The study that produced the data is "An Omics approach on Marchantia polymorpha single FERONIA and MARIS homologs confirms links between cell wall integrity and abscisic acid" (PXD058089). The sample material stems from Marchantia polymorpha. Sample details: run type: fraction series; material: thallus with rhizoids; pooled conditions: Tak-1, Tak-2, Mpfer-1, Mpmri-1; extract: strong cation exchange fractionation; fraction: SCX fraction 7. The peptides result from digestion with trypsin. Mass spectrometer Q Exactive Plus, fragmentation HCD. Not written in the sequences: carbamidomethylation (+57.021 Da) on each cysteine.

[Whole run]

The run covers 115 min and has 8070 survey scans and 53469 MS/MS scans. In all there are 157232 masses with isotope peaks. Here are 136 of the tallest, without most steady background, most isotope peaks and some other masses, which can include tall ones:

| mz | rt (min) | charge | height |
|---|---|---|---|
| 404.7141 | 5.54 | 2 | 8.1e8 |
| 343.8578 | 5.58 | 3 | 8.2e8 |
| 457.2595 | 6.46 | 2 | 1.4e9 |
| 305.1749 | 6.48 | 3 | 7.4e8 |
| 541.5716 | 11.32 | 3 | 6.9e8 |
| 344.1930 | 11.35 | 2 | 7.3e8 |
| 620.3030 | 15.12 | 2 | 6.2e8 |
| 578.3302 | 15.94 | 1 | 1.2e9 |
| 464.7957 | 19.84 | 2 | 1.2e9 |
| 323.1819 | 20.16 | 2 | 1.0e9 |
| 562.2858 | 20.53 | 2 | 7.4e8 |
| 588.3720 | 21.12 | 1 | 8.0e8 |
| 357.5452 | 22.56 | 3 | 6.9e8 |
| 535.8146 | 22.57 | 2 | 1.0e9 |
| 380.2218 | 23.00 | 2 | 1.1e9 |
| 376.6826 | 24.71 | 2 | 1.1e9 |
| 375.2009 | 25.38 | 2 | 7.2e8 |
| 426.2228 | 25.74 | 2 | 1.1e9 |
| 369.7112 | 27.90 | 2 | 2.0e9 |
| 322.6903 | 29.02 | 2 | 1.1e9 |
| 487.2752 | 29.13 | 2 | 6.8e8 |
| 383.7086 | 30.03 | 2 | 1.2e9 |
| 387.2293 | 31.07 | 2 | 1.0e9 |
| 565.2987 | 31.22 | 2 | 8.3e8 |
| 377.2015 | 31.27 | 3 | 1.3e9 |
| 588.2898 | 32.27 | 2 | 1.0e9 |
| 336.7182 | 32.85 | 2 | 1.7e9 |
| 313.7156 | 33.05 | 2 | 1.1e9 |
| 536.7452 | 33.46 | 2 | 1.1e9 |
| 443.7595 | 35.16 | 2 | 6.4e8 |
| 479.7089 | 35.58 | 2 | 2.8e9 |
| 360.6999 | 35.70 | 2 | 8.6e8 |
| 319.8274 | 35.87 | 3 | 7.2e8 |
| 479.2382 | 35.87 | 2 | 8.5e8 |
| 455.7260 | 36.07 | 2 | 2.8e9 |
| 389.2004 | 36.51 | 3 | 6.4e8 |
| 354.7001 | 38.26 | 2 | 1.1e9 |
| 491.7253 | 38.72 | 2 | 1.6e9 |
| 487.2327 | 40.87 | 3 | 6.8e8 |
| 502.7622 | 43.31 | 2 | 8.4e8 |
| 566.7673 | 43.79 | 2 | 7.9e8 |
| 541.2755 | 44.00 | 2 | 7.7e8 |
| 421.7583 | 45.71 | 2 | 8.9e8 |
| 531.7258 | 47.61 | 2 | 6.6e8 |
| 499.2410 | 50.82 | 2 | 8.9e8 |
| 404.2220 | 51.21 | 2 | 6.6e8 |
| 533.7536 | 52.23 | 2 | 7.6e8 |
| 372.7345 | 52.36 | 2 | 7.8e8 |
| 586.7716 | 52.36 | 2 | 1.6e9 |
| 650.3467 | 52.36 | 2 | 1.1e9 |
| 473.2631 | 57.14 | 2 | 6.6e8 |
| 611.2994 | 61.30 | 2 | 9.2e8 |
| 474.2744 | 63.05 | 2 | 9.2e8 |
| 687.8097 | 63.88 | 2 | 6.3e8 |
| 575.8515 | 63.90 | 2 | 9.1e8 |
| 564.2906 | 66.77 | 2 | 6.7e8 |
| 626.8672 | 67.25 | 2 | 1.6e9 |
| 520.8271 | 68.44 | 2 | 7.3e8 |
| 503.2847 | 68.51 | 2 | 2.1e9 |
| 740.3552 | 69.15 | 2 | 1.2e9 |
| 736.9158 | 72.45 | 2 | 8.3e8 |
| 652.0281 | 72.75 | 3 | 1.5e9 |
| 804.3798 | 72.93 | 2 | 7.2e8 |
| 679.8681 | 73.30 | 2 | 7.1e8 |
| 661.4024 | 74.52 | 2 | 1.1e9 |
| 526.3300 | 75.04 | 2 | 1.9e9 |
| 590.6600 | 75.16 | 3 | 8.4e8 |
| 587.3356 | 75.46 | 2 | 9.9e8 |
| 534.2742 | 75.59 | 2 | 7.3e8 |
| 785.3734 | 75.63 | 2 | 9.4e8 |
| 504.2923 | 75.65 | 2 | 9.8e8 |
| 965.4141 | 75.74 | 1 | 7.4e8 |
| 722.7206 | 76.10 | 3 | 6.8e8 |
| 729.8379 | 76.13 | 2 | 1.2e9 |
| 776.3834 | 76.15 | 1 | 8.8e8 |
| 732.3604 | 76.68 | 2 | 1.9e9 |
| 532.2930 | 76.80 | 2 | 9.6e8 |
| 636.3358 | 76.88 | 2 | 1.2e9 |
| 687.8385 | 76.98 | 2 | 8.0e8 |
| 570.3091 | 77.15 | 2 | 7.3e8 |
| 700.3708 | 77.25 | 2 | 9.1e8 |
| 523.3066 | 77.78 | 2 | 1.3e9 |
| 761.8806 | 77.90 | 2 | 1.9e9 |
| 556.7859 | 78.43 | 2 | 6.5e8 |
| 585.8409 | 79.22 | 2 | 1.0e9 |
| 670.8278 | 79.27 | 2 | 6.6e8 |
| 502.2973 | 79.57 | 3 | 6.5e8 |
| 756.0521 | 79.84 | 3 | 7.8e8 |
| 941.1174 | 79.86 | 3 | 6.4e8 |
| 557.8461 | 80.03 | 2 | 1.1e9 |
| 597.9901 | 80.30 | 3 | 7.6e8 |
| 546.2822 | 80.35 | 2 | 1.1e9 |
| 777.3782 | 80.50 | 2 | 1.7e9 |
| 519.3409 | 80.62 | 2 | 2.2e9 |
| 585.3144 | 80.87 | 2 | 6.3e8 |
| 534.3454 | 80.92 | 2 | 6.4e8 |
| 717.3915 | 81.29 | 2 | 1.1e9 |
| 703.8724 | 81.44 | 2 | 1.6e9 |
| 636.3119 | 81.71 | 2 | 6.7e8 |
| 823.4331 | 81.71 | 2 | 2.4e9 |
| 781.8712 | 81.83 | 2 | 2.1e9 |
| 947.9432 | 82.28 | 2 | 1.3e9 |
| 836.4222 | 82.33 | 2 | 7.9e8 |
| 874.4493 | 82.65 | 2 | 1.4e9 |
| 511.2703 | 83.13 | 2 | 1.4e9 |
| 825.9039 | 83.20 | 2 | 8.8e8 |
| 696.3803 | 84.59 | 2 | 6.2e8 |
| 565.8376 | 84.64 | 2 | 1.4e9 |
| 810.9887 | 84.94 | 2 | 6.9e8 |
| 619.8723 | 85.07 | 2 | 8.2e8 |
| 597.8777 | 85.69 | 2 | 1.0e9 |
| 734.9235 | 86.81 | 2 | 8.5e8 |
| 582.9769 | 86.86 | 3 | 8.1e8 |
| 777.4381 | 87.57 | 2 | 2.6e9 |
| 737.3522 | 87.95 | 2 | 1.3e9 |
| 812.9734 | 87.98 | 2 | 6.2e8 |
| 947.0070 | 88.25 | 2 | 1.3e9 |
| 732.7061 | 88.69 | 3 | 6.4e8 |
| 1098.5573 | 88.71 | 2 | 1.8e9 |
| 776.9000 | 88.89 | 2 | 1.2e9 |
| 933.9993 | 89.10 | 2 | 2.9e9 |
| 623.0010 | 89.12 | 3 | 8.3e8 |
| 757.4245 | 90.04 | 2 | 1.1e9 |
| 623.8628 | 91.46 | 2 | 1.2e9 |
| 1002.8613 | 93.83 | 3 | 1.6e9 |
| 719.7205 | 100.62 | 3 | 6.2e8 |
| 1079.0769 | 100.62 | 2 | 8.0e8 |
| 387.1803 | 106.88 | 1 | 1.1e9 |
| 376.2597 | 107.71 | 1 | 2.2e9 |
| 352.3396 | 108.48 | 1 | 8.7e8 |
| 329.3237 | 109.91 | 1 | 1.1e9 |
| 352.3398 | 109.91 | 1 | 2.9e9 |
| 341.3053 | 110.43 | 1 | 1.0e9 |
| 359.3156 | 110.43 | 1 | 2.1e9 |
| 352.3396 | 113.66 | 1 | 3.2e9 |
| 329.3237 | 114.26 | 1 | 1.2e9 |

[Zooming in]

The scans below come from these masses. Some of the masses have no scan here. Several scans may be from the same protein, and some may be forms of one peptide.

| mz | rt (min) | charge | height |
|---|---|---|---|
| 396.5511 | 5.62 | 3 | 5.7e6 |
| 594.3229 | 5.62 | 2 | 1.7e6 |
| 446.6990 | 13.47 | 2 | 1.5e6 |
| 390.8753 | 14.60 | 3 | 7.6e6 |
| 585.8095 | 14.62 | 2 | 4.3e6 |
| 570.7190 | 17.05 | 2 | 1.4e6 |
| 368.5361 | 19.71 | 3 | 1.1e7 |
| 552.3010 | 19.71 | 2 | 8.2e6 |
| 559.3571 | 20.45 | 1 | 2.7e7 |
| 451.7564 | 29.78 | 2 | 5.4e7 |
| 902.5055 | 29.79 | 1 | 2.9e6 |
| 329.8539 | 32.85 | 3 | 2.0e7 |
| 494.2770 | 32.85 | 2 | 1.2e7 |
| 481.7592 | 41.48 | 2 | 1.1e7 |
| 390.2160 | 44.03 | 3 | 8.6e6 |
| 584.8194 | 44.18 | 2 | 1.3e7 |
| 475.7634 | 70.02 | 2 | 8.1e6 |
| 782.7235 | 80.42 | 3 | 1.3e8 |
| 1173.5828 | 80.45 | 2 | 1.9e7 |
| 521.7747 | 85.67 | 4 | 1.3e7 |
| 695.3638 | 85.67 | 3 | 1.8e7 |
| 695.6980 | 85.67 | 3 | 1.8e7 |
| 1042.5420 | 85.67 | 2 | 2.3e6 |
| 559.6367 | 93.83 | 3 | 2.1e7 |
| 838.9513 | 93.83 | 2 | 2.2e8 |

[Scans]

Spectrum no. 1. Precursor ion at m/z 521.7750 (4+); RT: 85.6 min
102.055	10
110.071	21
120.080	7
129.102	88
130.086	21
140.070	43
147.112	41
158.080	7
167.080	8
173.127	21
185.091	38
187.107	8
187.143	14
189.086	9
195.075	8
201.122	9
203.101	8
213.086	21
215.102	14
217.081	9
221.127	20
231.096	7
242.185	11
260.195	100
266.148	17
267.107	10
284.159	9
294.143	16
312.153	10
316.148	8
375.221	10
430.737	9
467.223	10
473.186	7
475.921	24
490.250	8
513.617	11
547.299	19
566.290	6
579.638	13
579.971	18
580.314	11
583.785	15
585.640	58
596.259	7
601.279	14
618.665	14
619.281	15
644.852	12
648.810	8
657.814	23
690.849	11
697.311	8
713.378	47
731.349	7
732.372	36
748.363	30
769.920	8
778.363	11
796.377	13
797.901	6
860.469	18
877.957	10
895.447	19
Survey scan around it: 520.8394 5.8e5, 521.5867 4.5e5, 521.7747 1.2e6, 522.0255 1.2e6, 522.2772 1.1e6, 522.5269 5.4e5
Assignment: ETVDTIHETVVKLEDDLK [99%]
Peak annotations:
- 260.195: y2
- 129.102: y1-H2O
- 585.640: y15³⁺
- 713.378: y12²⁺
- 147.112: y1
- 732.372: y6
- 475.921: y12³⁺
- 110.071: imm H
- 213.086: b2-H2O
- 130.086: y1-NH3
- 173.127: internal TV-CO
- 547.299: y14³⁺
- 860.469: y7
- 215.102: internal VD
- 618.665: y16³⁺
- 601.279: y5-H2O
- 796.377: b7
- 644.852: y11²⁺
- 242.185: y2-H2O
- 778.363: b7-H2O
- 513.617: y13³⁺
- 102.055: a1
- 312.153: b3-H2O
- 877.957: y15²⁺
- 375.221: y3
- 267.107: internal HE
- 467.223: internal DTIH
- 430.737: y7²⁺
- 189.086: internal DT-CO
- 217.081: internal DT
- 201.122: internal TV
- 203.101: a2
- 769.920: y13²⁺
- 187.107: internal VD-CO
- 316.148: internal TVD
- 490.250: y4
- 231.096: b2
- 473.186: internal LEDD

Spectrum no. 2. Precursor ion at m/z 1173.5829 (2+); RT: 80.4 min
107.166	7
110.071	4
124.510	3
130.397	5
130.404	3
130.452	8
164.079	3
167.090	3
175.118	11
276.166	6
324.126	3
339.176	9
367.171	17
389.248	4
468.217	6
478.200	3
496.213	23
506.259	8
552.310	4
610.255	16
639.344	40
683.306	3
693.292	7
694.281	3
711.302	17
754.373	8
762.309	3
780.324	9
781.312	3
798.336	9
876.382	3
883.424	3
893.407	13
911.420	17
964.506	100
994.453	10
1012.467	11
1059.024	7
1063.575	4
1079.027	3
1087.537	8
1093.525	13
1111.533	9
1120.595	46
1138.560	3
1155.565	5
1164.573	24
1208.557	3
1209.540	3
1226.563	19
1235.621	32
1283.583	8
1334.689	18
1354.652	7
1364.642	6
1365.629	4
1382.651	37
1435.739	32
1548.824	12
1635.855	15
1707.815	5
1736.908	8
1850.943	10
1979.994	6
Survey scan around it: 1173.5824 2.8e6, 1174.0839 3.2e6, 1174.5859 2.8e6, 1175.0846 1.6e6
Assignment: ATGHENTSLTVDGVPIDSYITR [99%]
Peak annotations:
- 964.506: y8
- 1120.595: y10
- 639.344: y5
- 1382.651: b14
- 1235.621: y11
- 1435.739: y13
- 1164.573: precursor-H2O²⁺
- 496.213: b5
- 1226.563: b12
- 1334.689: y12
- 911.420: b9
- 711.302: b7
- 367.171: b4
- 610.255: b6
- 1635.855: y15
- 1093.525: b11-H2O
- 893.407: b9-H2O
- 1548.824: y14
- 1012.467: b10
- 175.118: y1
- 1850.943: y17
- 994.453: b10-H2O
- 339.176: a4
- 798.336: b8
- 780.324: b8-H2O
- 1111.533: b11
- 754.373: y6
- 1736.908: y16
- 1087.537: y20²⁺
- 1283.583: b13
- 1354.652: a14
- 1059.024: y19²⁺
- 693.292: b7-H2O
- 1979.994: y18
- 276.166: y2
- 468.217: a5
- 1364.642: b14-H2O
- 1707.815: b17
- 389.248: y3
- 1365.629: b14-NH3
- 552.310: y4
- 110.071: imm H
- 1063.575: y9
- 781.312: b8-NH3
- 324.126: internal GHE
- 694.281: b7-NH3
- 1079.027: y20-NH3²⁺
- 883.424: a9
- 1208.557: b12-H2O
- 1209.540: b12-NH3
- 478.200: b5-H2O
- 683.306: a7

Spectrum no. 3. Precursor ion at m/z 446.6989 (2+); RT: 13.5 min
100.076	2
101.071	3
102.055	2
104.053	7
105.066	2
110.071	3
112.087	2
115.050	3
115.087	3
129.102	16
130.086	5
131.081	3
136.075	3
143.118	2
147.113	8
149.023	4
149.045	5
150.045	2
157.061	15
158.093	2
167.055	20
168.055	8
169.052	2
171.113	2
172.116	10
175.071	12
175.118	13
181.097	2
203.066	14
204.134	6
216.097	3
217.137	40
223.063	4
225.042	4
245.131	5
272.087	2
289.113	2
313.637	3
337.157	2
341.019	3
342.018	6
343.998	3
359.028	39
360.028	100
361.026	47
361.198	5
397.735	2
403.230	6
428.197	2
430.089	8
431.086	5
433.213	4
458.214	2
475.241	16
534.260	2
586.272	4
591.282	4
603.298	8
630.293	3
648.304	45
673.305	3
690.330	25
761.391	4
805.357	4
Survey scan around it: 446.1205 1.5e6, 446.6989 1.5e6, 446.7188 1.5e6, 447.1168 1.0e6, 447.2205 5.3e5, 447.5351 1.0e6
Assignment: SDSQNWR [99%]
Peak annotations:
- 690.330: y5
- 475.241: y3
- 203.066: b2
- 175.118: y1
- 175.071: a2
- 603.298: y4
- 361.198: y2
- 586.272: y4-NH3
- 805.357: y6
- 101.071: imm Q
- 673.305: y5-NH3
- 112.087: imm R-NH3
- 158.093: y1-NH3
- 337.157: y5-NH3²⁺
- 272.087: b3-H2O
- 458.214: y3-NH3

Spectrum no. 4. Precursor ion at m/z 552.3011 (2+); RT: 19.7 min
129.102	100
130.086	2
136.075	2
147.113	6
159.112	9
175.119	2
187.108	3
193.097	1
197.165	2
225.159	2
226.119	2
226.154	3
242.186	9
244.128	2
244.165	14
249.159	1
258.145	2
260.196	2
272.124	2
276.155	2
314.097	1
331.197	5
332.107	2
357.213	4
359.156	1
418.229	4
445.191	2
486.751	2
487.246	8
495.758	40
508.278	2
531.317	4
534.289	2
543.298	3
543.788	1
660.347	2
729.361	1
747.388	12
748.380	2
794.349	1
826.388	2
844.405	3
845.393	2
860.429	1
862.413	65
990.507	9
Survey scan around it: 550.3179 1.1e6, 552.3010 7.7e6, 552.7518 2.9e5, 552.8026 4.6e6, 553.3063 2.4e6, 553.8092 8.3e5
Assignment: IKDSELSSPK [99%]
Peak annotations:
- 129.102: y1-H2O
- 862.413: y8
- 495.758: y9²⁺
- 244.165: y2
- 747.388: y7
- 990.507: y9
- 242.186: b2
- 487.246: y9-NH3²⁺
- 147.113: y1
- 331.197: y3
- 531.317: y5
- 418.229: y4
- 357.213: b3
- 226.154: y2-H2O
- 844.405: y8-H2O
- 543.298: precursor-H2O²⁺
- 272.124: internal SSP
- 486.751: y9-H2O²⁺
- 244.128: internal KD
- 225.159: b2-NH3
- 130.086: y1-NH3
- 845.393: y8-NH3
- 445.191: internal DSEL
- 332.107: internal DSE
- 543.788: precursor-NH3²⁺
- 314.097: internal DSE-H2O
- 860.429: b8

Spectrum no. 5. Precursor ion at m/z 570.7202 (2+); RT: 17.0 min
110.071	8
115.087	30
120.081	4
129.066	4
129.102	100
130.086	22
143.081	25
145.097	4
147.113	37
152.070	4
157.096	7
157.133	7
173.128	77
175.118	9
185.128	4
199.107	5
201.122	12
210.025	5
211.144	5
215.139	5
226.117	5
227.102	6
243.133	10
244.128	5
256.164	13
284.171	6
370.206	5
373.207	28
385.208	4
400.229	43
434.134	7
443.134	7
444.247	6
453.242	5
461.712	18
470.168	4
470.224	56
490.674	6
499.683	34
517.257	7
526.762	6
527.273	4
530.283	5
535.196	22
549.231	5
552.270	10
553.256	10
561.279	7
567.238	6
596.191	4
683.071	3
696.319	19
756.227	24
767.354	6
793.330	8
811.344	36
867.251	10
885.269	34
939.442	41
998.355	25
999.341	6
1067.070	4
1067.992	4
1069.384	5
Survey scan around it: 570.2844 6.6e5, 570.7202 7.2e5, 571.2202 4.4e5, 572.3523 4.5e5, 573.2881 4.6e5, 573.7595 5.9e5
Assignment: no peptide assigned

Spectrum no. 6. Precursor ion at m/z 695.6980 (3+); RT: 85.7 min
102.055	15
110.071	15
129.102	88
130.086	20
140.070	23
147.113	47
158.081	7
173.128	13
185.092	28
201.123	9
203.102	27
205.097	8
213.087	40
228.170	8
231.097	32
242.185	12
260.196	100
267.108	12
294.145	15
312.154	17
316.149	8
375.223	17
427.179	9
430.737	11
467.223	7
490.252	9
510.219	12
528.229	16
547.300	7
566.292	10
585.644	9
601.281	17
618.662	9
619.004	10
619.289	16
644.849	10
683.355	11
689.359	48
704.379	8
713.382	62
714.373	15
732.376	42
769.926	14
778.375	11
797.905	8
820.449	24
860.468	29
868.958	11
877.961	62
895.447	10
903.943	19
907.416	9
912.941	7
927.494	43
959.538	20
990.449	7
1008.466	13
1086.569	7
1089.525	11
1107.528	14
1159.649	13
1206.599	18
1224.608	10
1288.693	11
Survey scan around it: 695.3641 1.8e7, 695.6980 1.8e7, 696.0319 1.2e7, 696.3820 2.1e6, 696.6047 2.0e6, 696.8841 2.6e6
Assignment: ETVDTIHETVVKLEDDLK with an M+1 precursor [99%]
Peak annotations:
- 260.196: y2
- 129.102: y1-H2O
- 713.382: y12²⁺
- 877.961: y15²⁺
- 689.359: precursor-H2O³⁺
- 147.113: y1
- 927.494: y16²⁺
- 732.376: y6
- 213.087: b2-H2O
- 231.097: b2
- 860.468: y7
- 203.102: a2
- 820.449: y14²⁺
- 130.086: y1-NH3
- 959.538: y8
- 903.943: b16-H2O²⁺
- 1206.599: b11-H2O
- 375.223: y3
- 601.281: y5-H2O
- 312.154: b3-H2O
- 619.289: y5
- 528.229: b5-H2O
- 102.055: a1
- 714.373: y6-H2O
- 110.071: imm H
- 1107.528: b10-H2O
- 769.926: y13²⁺
- 173.128: internal TV-CO
- 1008.466: b9-H2O
- 1159.649: y10
- 267.108: internal HE
- 242.185: y2-H2O
- 778.375: b7-H2O
- 1288.693: y11
- 868.958: y15-H2O²⁺
- 430.737: y7²⁺
- 1224.608: b11
- 644.849: y11²⁺
- 201.123: internal TV
- 427.179: b4-H2O
- 490.252: y4
- 907.416: b8-H2O
- 618.662: y16³⁺
- 585.644: y15³⁺
- 316.149: internal TVD
- 228.170: internal VK
- 797.905: b14²⁺
- 704.379: y12-H2O²⁺
- 912.941: b16²⁺
- 467.223: internal DTIH

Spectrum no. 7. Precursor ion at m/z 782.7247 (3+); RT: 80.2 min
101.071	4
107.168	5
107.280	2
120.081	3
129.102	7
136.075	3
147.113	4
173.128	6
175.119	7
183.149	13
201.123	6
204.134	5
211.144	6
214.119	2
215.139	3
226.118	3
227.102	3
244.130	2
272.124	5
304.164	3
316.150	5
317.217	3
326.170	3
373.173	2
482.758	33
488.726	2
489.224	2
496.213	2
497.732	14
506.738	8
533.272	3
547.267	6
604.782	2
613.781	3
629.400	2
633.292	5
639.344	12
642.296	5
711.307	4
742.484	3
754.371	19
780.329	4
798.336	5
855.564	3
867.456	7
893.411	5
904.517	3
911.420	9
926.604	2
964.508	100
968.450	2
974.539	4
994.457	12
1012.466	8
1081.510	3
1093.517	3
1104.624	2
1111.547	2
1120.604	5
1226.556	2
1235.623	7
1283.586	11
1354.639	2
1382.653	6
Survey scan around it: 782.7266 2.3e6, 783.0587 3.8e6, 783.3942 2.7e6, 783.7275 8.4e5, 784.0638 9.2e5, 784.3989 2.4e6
The same neutral mass as scan 2, in a different charge state and at about the same time. Recurring here: scan 2's b13, b14, y1, y5, y6, y8, y10 and y11.
Assignment: ATGHENTSLTVDGVPIDSYITR [99%]
Peak annotations:
- 964.508: y8
- 482.758: y8²⁺
- 754.371: y6
- 497.732: b10-H2O²⁺
- 183.149: internal PI-CO
- 639.344: y5
- 994.457: b10-H2O
- 1283.586: b13
- 911.420: b9
- 1012.466: b10
- 506.738: b10²⁺
- 867.456: y7
- 1235.623: y11
- 175.119: y1
- 201.123: internal SL
- 211.144: internal PI
- 1382.653: b14
- 547.267: b11-H2O²⁺
- 173.128: internal SL-CO
- 893.411: b9-H2O
- 1120.604: y10
- 642.296: b13²⁺
- 316.150: internal TVD
- 798.336: b8
- 633.292: b13-H2O²⁺
- 272.124: internal VDG
- 711.307: b7
- 780.329: b8-H2O
- 136.075: imm Y
- 1093.517: b11-H2O
- 326.170: internal PID
- 215.139: internal LT
- 613.781: b12²⁺
- 373.173: internal TVDG
- 496.213: b5
- 1226.556: b12
- 604.782: b12-H2O²⁺

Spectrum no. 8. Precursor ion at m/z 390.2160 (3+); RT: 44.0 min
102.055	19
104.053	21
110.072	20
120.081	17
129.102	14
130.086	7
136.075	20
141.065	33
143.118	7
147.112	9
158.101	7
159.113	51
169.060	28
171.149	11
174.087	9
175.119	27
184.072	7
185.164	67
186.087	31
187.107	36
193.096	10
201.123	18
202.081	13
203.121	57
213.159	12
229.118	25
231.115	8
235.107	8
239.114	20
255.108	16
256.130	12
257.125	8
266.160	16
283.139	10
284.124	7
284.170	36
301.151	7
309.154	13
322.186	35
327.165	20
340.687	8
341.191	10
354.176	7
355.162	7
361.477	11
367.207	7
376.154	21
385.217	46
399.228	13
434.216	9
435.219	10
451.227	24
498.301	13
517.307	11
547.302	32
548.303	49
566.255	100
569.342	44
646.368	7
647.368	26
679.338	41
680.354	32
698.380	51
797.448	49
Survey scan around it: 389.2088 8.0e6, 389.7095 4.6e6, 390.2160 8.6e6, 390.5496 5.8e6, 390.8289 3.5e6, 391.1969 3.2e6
Assignment: ANSVVEAITHK [99%]
Peak annotations:
- 698.380: y6
- 797.448: y7
- 385.217: y3
- 569.342: y5
- 284.170: y2
- 186.087: b2
- 169.060: b2-NH3
- 110.072: imm H
- 102.055: imm E
- 255.108: b3-H2O
- 266.160: y2-H2O
- 129.102: y1-H2O
- 399.228: y7²⁺
- 498.301: y4
- 283.139: internal NSV-H2O
- 147.112: y1
- 340.687: y6-H2O²⁺
- 355.162: b4-NH3
- 301.151: internal NSV
- 130.086: y1-NH3
- 367.207: y3-H2O
- 354.176: b4-H2O

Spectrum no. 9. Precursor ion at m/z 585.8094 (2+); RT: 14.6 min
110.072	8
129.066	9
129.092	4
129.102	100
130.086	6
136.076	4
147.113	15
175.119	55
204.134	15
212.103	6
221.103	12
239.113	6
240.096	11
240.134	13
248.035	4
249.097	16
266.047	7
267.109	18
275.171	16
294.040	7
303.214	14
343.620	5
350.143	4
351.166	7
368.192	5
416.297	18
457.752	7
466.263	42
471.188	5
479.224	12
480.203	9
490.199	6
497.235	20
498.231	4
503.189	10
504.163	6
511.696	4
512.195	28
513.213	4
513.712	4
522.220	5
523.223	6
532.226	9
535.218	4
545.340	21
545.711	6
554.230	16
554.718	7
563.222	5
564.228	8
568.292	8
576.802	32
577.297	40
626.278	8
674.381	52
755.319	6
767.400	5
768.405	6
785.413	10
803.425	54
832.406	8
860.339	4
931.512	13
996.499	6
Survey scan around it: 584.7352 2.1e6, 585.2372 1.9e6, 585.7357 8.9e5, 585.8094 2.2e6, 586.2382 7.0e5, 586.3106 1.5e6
Assignment: [Gln->pyro-Glu]-QQKEEELKR [99%]
Peak annotations:
- 175.119: y1
- 803.425: y6
- 674.381: y5
- 466.263: y7²⁺
- 577.297: precursor-NH3²⁺
- 576.802: precursor-H2O²⁺
- 545.340: y4
- 497.235: b4
- 416.297: y3
- 303.214: y2
- 931.512: y7
- 479.224: b4-H2O
- 240.096: b2
- 785.413: y6-H2O
- 626.278: b5
- 351.166: b3-NH3
- 457.752: y7-NH3²⁺
- 212.103: a2
- 996.499: b8
- 755.319: b6
- 368.192: b3

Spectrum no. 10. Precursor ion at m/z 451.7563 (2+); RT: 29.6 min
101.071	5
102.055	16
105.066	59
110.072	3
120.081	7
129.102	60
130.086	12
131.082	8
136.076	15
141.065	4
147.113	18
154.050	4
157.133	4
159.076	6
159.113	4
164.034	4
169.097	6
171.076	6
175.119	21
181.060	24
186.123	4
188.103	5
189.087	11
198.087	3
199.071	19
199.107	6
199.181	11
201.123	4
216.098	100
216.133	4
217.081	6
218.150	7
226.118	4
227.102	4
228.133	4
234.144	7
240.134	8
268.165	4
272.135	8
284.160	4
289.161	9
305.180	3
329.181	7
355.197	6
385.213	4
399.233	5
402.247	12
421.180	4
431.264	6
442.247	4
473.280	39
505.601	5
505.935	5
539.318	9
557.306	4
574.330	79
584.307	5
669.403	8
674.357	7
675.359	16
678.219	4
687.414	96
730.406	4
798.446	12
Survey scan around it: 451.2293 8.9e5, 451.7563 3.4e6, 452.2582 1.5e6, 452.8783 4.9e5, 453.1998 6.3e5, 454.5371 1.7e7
Assignment: SQLTAINR [99%]
Peak annotations:
- 216.098: b2
- 687.414: y6
- 574.330: y5
- 473.280: y4
- 175.119: y1
- 199.071: b2-NH3
- 402.247: y3
- 798.446: y7-NH3
- 289.161: y2
- 669.403: y6-H2O
- 272.135: y2-NH3
- 329.181: b3
- 188.103: a2
- 399.233: y7-H2O²⁺
- 101.071: imm Q
- 228.133: internal IN
- 557.306: y5-NH3
- 198.087: b2-H2O

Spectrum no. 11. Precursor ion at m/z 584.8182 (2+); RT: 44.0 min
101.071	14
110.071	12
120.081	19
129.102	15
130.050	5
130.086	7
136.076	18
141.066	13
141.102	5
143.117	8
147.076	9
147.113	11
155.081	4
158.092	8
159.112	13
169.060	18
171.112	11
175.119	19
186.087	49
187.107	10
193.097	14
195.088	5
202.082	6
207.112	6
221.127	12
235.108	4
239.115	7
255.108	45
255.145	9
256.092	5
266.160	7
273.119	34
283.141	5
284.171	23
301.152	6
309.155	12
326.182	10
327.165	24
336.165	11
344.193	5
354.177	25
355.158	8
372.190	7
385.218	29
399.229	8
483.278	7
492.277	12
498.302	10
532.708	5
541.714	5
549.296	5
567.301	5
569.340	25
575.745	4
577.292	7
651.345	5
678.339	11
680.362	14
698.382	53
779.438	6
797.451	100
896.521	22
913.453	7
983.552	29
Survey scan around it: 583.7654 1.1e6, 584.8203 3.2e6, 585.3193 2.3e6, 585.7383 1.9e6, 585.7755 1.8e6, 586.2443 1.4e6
Same neutral mass as scan 8, in a different charge state and at about the same time. The peaks in common include that scan's y1, y2, y3, y4, y5, y6, y7 and y7²⁺.
Assignment: ANSVVEAITHK [99%]
Peak annotations:
- 797.451: y7
- 698.382: y6
- 186.087: b2
- 255.108: b3-H2O
- 273.119: b3
- 983.552: y9
- 385.218: y3
- 354.177: b4-H2O
- 569.340: y5
- 284.171: y2
- 896.521: y8
- 169.060: b2-NH3
- 129.102: y1-H2O
- 159.112: internal SV-CO
- 110.071: imm H
- 492.277: y9²⁺
- 147.113: y1
- 498.302: y4
- 187.107: internal SV
- 158.092: a2
- 355.158: b4-NH3
- 399.229: y7²⁺
- 372.190: b4
- 266.160: y2-H2O
- 130.086: y1-NH3
- 239.115: internal TH
- 483.278: y9-H2O²⁺
- 301.152: internal NSV
- 202.082: internal NS
- 779.438: y7-H2O
- 344.193: a4
- 256.092: b3-NH3
- 549.296: y10²⁺
- 283.141: internal NSV-H2O

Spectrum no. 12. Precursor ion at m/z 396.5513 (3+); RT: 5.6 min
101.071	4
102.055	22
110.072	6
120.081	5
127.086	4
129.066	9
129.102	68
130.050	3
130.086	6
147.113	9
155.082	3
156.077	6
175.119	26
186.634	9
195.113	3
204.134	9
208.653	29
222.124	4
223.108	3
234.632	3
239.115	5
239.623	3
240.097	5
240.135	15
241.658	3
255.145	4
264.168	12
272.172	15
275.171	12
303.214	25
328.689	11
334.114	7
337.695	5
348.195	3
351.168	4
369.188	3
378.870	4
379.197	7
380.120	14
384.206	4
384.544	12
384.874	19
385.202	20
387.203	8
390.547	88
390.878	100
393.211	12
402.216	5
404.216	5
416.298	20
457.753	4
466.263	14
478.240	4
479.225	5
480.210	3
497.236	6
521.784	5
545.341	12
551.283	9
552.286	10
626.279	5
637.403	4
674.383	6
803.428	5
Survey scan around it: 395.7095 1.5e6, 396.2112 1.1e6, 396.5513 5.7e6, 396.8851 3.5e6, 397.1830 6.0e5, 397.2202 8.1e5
Compared with scan 9, this peptide measures about 17.03 Da heavier. Recurring here: scan 9's y1, y2, y3, y4, y5, y6 and y7²⁺.
Assignment: QQKEEELKR [99%]
Peak annotations:
- 390.878: precursor-NH3³⁺
- 390.547: precursor-H2O³⁺
- 208.653: y3²⁺
- 175.119: y1
- 303.214: y2
- 102.055: imm E
- 416.298: y3
- 466.263: y7²⁺
- 264.168: y4-H2O²⁺
- 393.211: y6-H2O²⁺
- 545.341: y4
- 328.689: y5-H2O²⁺
- 674.383: y5
- 497.236: b4-NH3
- 803.428: y6
- 402.216: y6²⁺
- 337.695: y5²⁺
- 521.784: y8-NH3²⁺
- 240.097: b2-NH3
- 626.279: b5-NH3
- 239.115: b2-H2O
- 101.071: a1
- 457.753: y7-NH3²⁺

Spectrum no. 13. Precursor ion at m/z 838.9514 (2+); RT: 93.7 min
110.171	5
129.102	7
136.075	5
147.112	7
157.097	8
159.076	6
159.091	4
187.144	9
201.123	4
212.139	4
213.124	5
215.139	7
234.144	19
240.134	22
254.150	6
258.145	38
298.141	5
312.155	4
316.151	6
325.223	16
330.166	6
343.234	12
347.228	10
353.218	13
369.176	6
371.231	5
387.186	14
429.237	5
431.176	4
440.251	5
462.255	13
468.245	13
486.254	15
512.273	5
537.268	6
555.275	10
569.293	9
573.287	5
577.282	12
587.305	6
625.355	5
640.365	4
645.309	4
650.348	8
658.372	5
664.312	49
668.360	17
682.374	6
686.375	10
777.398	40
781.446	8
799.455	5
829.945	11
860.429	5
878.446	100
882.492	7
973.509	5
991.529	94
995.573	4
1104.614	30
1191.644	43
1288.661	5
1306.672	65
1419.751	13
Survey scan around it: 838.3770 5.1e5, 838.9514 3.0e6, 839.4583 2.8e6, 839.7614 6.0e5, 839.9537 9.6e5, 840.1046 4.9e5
Assignment: VGTLDSLLTLSDDLSK [99%]
Peak annotations:
- 878.446: y8
- 991.529: y9
- 1306.672: y12
- 664.312: y6
- 1191.644: y11
- 777.398: y7
- 258.145: b3
- 1104.614: y10
- 240.134: b3-H2O
- 234.144: y2
- 668.360: b7-H2O
- 486.254: b5
- 387.186: internal GTLD
- 1419.751: y13
- 353.218: b4-H2O
- 462.255: y4
- 468.245: b5-H2O
- 577.282: y5
- 343.234: a4
- 829.945: precursor-H2O²⁺
- 347.228: y3
- 555.275: b6-H2O
- 686.375: b7
- 187.144: internal TL-CO
- 781.446: b8-H2O
- 157.097: b2
- 147.112: y1
- 882.492: b9-H2O
- 129.102: a2
- 215.139: internal TL
- 330.166: internal TLD
- 159.076: internal GT
- 316.151: internal LDS
- 371.231: b4
- 298.141: internal LDS-H2O
- 1288.661: y12-H2O
- 799.455: b8
- 658.372: a7
- 429.237: internal LDSL
- 860.429: y8-H2O
- 573.287: b6
- 995.573: b10-H2O
- 201.123: internal SL
- 431.176: internal LSDD
- 312.155: internal TLD-H2O

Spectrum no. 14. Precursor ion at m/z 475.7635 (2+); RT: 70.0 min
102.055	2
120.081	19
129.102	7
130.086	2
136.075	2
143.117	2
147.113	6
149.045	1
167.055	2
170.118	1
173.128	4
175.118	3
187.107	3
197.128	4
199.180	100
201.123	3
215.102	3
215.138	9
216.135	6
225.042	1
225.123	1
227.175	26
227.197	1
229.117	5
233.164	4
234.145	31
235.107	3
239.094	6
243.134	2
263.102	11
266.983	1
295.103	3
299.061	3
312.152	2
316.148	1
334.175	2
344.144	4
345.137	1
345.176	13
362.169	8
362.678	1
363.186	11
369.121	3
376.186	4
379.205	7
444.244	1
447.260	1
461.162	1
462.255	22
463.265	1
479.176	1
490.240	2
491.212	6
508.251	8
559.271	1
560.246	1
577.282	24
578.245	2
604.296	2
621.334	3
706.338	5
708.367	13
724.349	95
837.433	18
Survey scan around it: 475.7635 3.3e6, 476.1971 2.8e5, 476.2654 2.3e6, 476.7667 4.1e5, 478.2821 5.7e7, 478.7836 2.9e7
Assignment: LLFDVESK [99%]
Peak annotations:
- 199.180: a2
- 724.349: y6
- 234.145: y2
- 227.175: b2
- 577.282: y5
- 462.255: y4
- 120.081: imm F
- 837.433: y7
- 345.176: y3-H2O
- 363.186: y3
- 263.102: internal FD
- 362.169: internal FDV
- 129.102: y1-H2O
- 147.113: y1
- 491.212: internal FDVE
- 216.135: y2-H2O
- 229.117: internal VE
- 706.338: y6-H2O
- 376.186: internal LFD
- 344.144: internal DVE
- 201.123: internal VE-CO
- 215.102: internal DV
- 235.107: internal FD-CO
- 187.107: internal DV-CO
- 130.086: y1-NH3
- 102.055: imm E
- 362.678: y6²⁺
- 444.244: y4-H2O
- 316.148: internal VES
- 559.271: y5-H2O

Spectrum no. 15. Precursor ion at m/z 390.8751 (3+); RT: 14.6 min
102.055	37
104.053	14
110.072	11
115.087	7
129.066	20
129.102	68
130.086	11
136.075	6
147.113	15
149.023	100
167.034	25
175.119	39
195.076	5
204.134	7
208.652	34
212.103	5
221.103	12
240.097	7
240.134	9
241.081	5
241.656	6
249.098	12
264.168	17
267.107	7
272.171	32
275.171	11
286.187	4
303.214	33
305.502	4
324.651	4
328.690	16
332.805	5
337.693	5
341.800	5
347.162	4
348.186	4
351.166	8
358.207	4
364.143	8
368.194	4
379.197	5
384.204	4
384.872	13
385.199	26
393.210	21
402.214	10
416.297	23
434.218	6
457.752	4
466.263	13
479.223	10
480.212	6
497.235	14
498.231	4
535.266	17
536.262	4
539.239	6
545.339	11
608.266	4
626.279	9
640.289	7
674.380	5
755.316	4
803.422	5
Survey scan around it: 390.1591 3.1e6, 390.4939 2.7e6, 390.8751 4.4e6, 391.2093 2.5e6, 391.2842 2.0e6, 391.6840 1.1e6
The same neutral mass as scan 9, at another charge and at about the same time. The peaks in common include scan 9's b6, y1, y2, y3, y4, y5, y6 and y7²⁺.
Assignment: [Gln->pyro-Glu]-QQKEEELKR [99%]
Peak annotations:
- 175.119: y1
- 102.055: imm E
- 208.652: y3²⁺
- 303.214: y2
- 385.199: precursor-NH3³⁺
- 416.297: y3
- 393.210: y6-H2O²⁺
- 264.168: y4-H2O²⁺
- 328.690: y5-H2O²⁺
- 497.235: b4
- 384.872: precursor-H2O³⁺
- 466.263: y7²⁺
- 545.339: y4
- 479.223: b4-H2O
- 402.214: y6²⁺
- 626.279: b5
- 351.166: b3-NH3
- 240.097: b2
- 480.212: b4-NH3
- 803.422: y6
- 674.380: y5
- 212.103: a2
- 337.693: y5²⁺
- 286.187: y2-NH3
- 457.752: y7-NH3²⁺
- 608.266: b5-H2O
- 755.316: b6
- 368.194: b3

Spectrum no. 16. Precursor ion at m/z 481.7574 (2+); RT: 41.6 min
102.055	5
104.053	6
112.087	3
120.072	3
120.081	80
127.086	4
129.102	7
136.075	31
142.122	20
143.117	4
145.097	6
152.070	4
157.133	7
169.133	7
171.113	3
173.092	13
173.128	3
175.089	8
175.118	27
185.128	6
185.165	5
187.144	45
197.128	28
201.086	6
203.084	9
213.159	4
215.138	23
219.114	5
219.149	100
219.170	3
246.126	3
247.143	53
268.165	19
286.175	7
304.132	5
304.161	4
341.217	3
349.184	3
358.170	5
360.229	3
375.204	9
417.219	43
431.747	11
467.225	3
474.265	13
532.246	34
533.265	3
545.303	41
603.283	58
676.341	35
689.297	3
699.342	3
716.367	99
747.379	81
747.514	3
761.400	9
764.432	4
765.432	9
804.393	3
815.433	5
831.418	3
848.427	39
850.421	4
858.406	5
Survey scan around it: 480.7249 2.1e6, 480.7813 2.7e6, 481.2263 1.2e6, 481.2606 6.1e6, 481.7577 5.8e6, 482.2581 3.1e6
Assignment: FVIADGQGR [95%]
Peak annotations:
- 219.149: a2
- 716.367: y7
- 120.081: imm F
- 603.283: y6
- 247.143: b2
- 417.219: y4
- 532.246: y5
- 175.118: y1
- 157.133: internal IA-CO
- 185.128: internal IA
- 185.165: internal VI-CO
- 815.433: y8
- 213.159: internal VI
- 112.087: imm R-NH3
- 699.342: y7-NH3
- 360.229: b3
Further peaks fit a co-eluting peptide: ITAMAVAER (2+), giving b2 215.138, b3 286.175, y2 304.161, y4 474.265, y5 545.303, y6 676.341, y7 747.379, y8 848.427

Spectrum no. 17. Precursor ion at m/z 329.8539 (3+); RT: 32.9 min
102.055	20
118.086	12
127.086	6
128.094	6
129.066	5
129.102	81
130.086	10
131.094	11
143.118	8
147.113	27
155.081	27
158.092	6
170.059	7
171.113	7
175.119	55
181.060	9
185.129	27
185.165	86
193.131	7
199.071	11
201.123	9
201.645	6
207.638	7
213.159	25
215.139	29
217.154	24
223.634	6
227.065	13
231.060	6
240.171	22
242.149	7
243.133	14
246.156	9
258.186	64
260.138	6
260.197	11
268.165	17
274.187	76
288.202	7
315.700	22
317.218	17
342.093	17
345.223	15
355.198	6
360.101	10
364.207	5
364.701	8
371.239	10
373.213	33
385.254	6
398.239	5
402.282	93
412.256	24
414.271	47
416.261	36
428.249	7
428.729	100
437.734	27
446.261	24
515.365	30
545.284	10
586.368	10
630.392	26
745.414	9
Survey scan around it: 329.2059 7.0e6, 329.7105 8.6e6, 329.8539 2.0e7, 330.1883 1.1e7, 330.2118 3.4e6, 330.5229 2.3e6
Assignment: LEDDLKVR [99%]
Peak annotations:
- 428.729: y7-H2O²⁺
- 402.282: y3
- 274.187: y2
- 258.186: y4²⁺
- 175.119: y1
- 373.213: y6²⁺
- 515.365: y4
- 215.139: a2
- 437.734: y7²⁺
- 630.392: y5
- 315.700: y5²⁺
- 102.055: imm E
- 342.093: internal EDD-H2O
- 243.133: b2
- 360.101: internal EDD
- 745.414: y6
- 364.701: y6-NH3²⁺
- 193.131: y3-NH3²⁺
- 385.254: y3-NH3
- 231.060: internal DD
- 158.092: y1-NH3
- 201.645: y3²⁺
- 364.207: y6-H2O²⁺

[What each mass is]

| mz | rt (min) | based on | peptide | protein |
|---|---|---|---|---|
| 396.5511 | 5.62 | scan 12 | QQKEEELKR | V-type proton ATPase subunit C (A0A176VX99) |
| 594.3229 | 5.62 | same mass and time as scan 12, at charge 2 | QQKEEELKR | V-type proton ATPase subunit C (A0A176VX99) |
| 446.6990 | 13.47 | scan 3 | SDSQNWR | LsmAD domain-containing protein (A0AAF6BZX9) |
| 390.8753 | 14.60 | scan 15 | [Gln->pyro-Glu]-QQKEEELKR | V-type proton ATPase subunit C (A0A176VX99) |
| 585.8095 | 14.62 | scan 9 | [Gln->pyro-Glu]-QQKEEELKR | V-type proton ATPase subunit C (A0A176VX99) |
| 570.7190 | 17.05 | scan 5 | not assigned | - |
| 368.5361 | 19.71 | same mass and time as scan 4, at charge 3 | IKDSELSSPK | LsmAD domain-containing protein (A0AAF6BZX9) |
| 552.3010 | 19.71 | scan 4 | IKDSELSSPK | LsmAD domain-containing protein (A0AAF6BZX9) |
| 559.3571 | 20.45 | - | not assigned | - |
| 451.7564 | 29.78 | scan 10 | SQLTAINR | V-type proton ATPase subunit C (A0A176VX99) |
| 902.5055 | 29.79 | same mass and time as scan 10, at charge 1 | SQLTAINR | V-type proton ATPase subunit C (A0A176VX99) |
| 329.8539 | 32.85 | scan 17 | LEDDLKVR | V-type proton ATPase subunit C (A0A176VX99) |
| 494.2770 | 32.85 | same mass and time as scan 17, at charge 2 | LEDDLKVR | V-type proton ATPase subunit C (A0A176VX99) |
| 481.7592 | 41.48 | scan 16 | FVIADGQGR | Tubby C-terminal domain-containing protein (A0A176VWI5) |
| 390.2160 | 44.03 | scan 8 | ANSVVEAITHK | V-type proton ATPase subunit C (A0A176VX99) |
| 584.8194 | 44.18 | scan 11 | ANSVVEAITHK | V-type proton ATPase subunit C (A0A176VX99) |
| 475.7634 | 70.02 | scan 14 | LLFDVESK | Tubby C-terminal domain-containing protein (A0A176VWI5) |
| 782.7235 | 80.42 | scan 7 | ATGHENTSLTVDGVPIDSYITR | V-type proton ATPase subunit C (A0A176VX99) |
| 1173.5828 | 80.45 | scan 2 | ATGHENTSLTVDGVPIDSYITR | V-type proton ATPase subunit C (A0A176VX99) |
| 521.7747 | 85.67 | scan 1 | ETVDTIHETVVKLEDDLK | V-type proton ATPase subunit C (A0A176VX99) |
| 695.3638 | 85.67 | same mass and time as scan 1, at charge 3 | ETVDTIHETVVKLEDDLK | V-type proton ATPase subunit C (A0A176VX99) |
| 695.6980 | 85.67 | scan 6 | ETVDTIHETVVKLEDDLK with an M+1 precursor | V-type proton ATPase subunit C (A0A176VX99) |
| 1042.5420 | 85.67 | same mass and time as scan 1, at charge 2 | ETVDTIHETVVKLEDDLK | V-type proton ATPase subunit C (A0A176VX99) |
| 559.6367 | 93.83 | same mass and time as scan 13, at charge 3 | VGTLDSLLTLSDDLSK | V-type proton ATPase subunit C (A0A176VX99) |
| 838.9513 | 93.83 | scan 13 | VGTLDSLLTLSDDLSK | V-type proton ATPase subunit C (A0A176VX99) |

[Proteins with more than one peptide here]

- Scans 1, 2, 6, 7, 8, 9, 10, 11, 12, 13, 15 and 17: 7 peptides of V-type proton ATPase subunit C (AXG93_523s1180, A0A176VX99). These scans cover residues 46-72, 83-104, 120-139, 148-155 and 258-266 of its 446 residues.
- Scans 3 and 4: 2 peptides of LsmAD domain-containing protein (Mp_7g15450, A0AAF6BZX9). These scans cover residues 36-42 and 550-559 of its 1011 residues.
- Scans 14 and 16: 2 peptides of Tubby C-terminal domain-containing protein (AXG93_3217s1870, A0A176VWI5). These scans cover residues 356-372 of its 519 residues.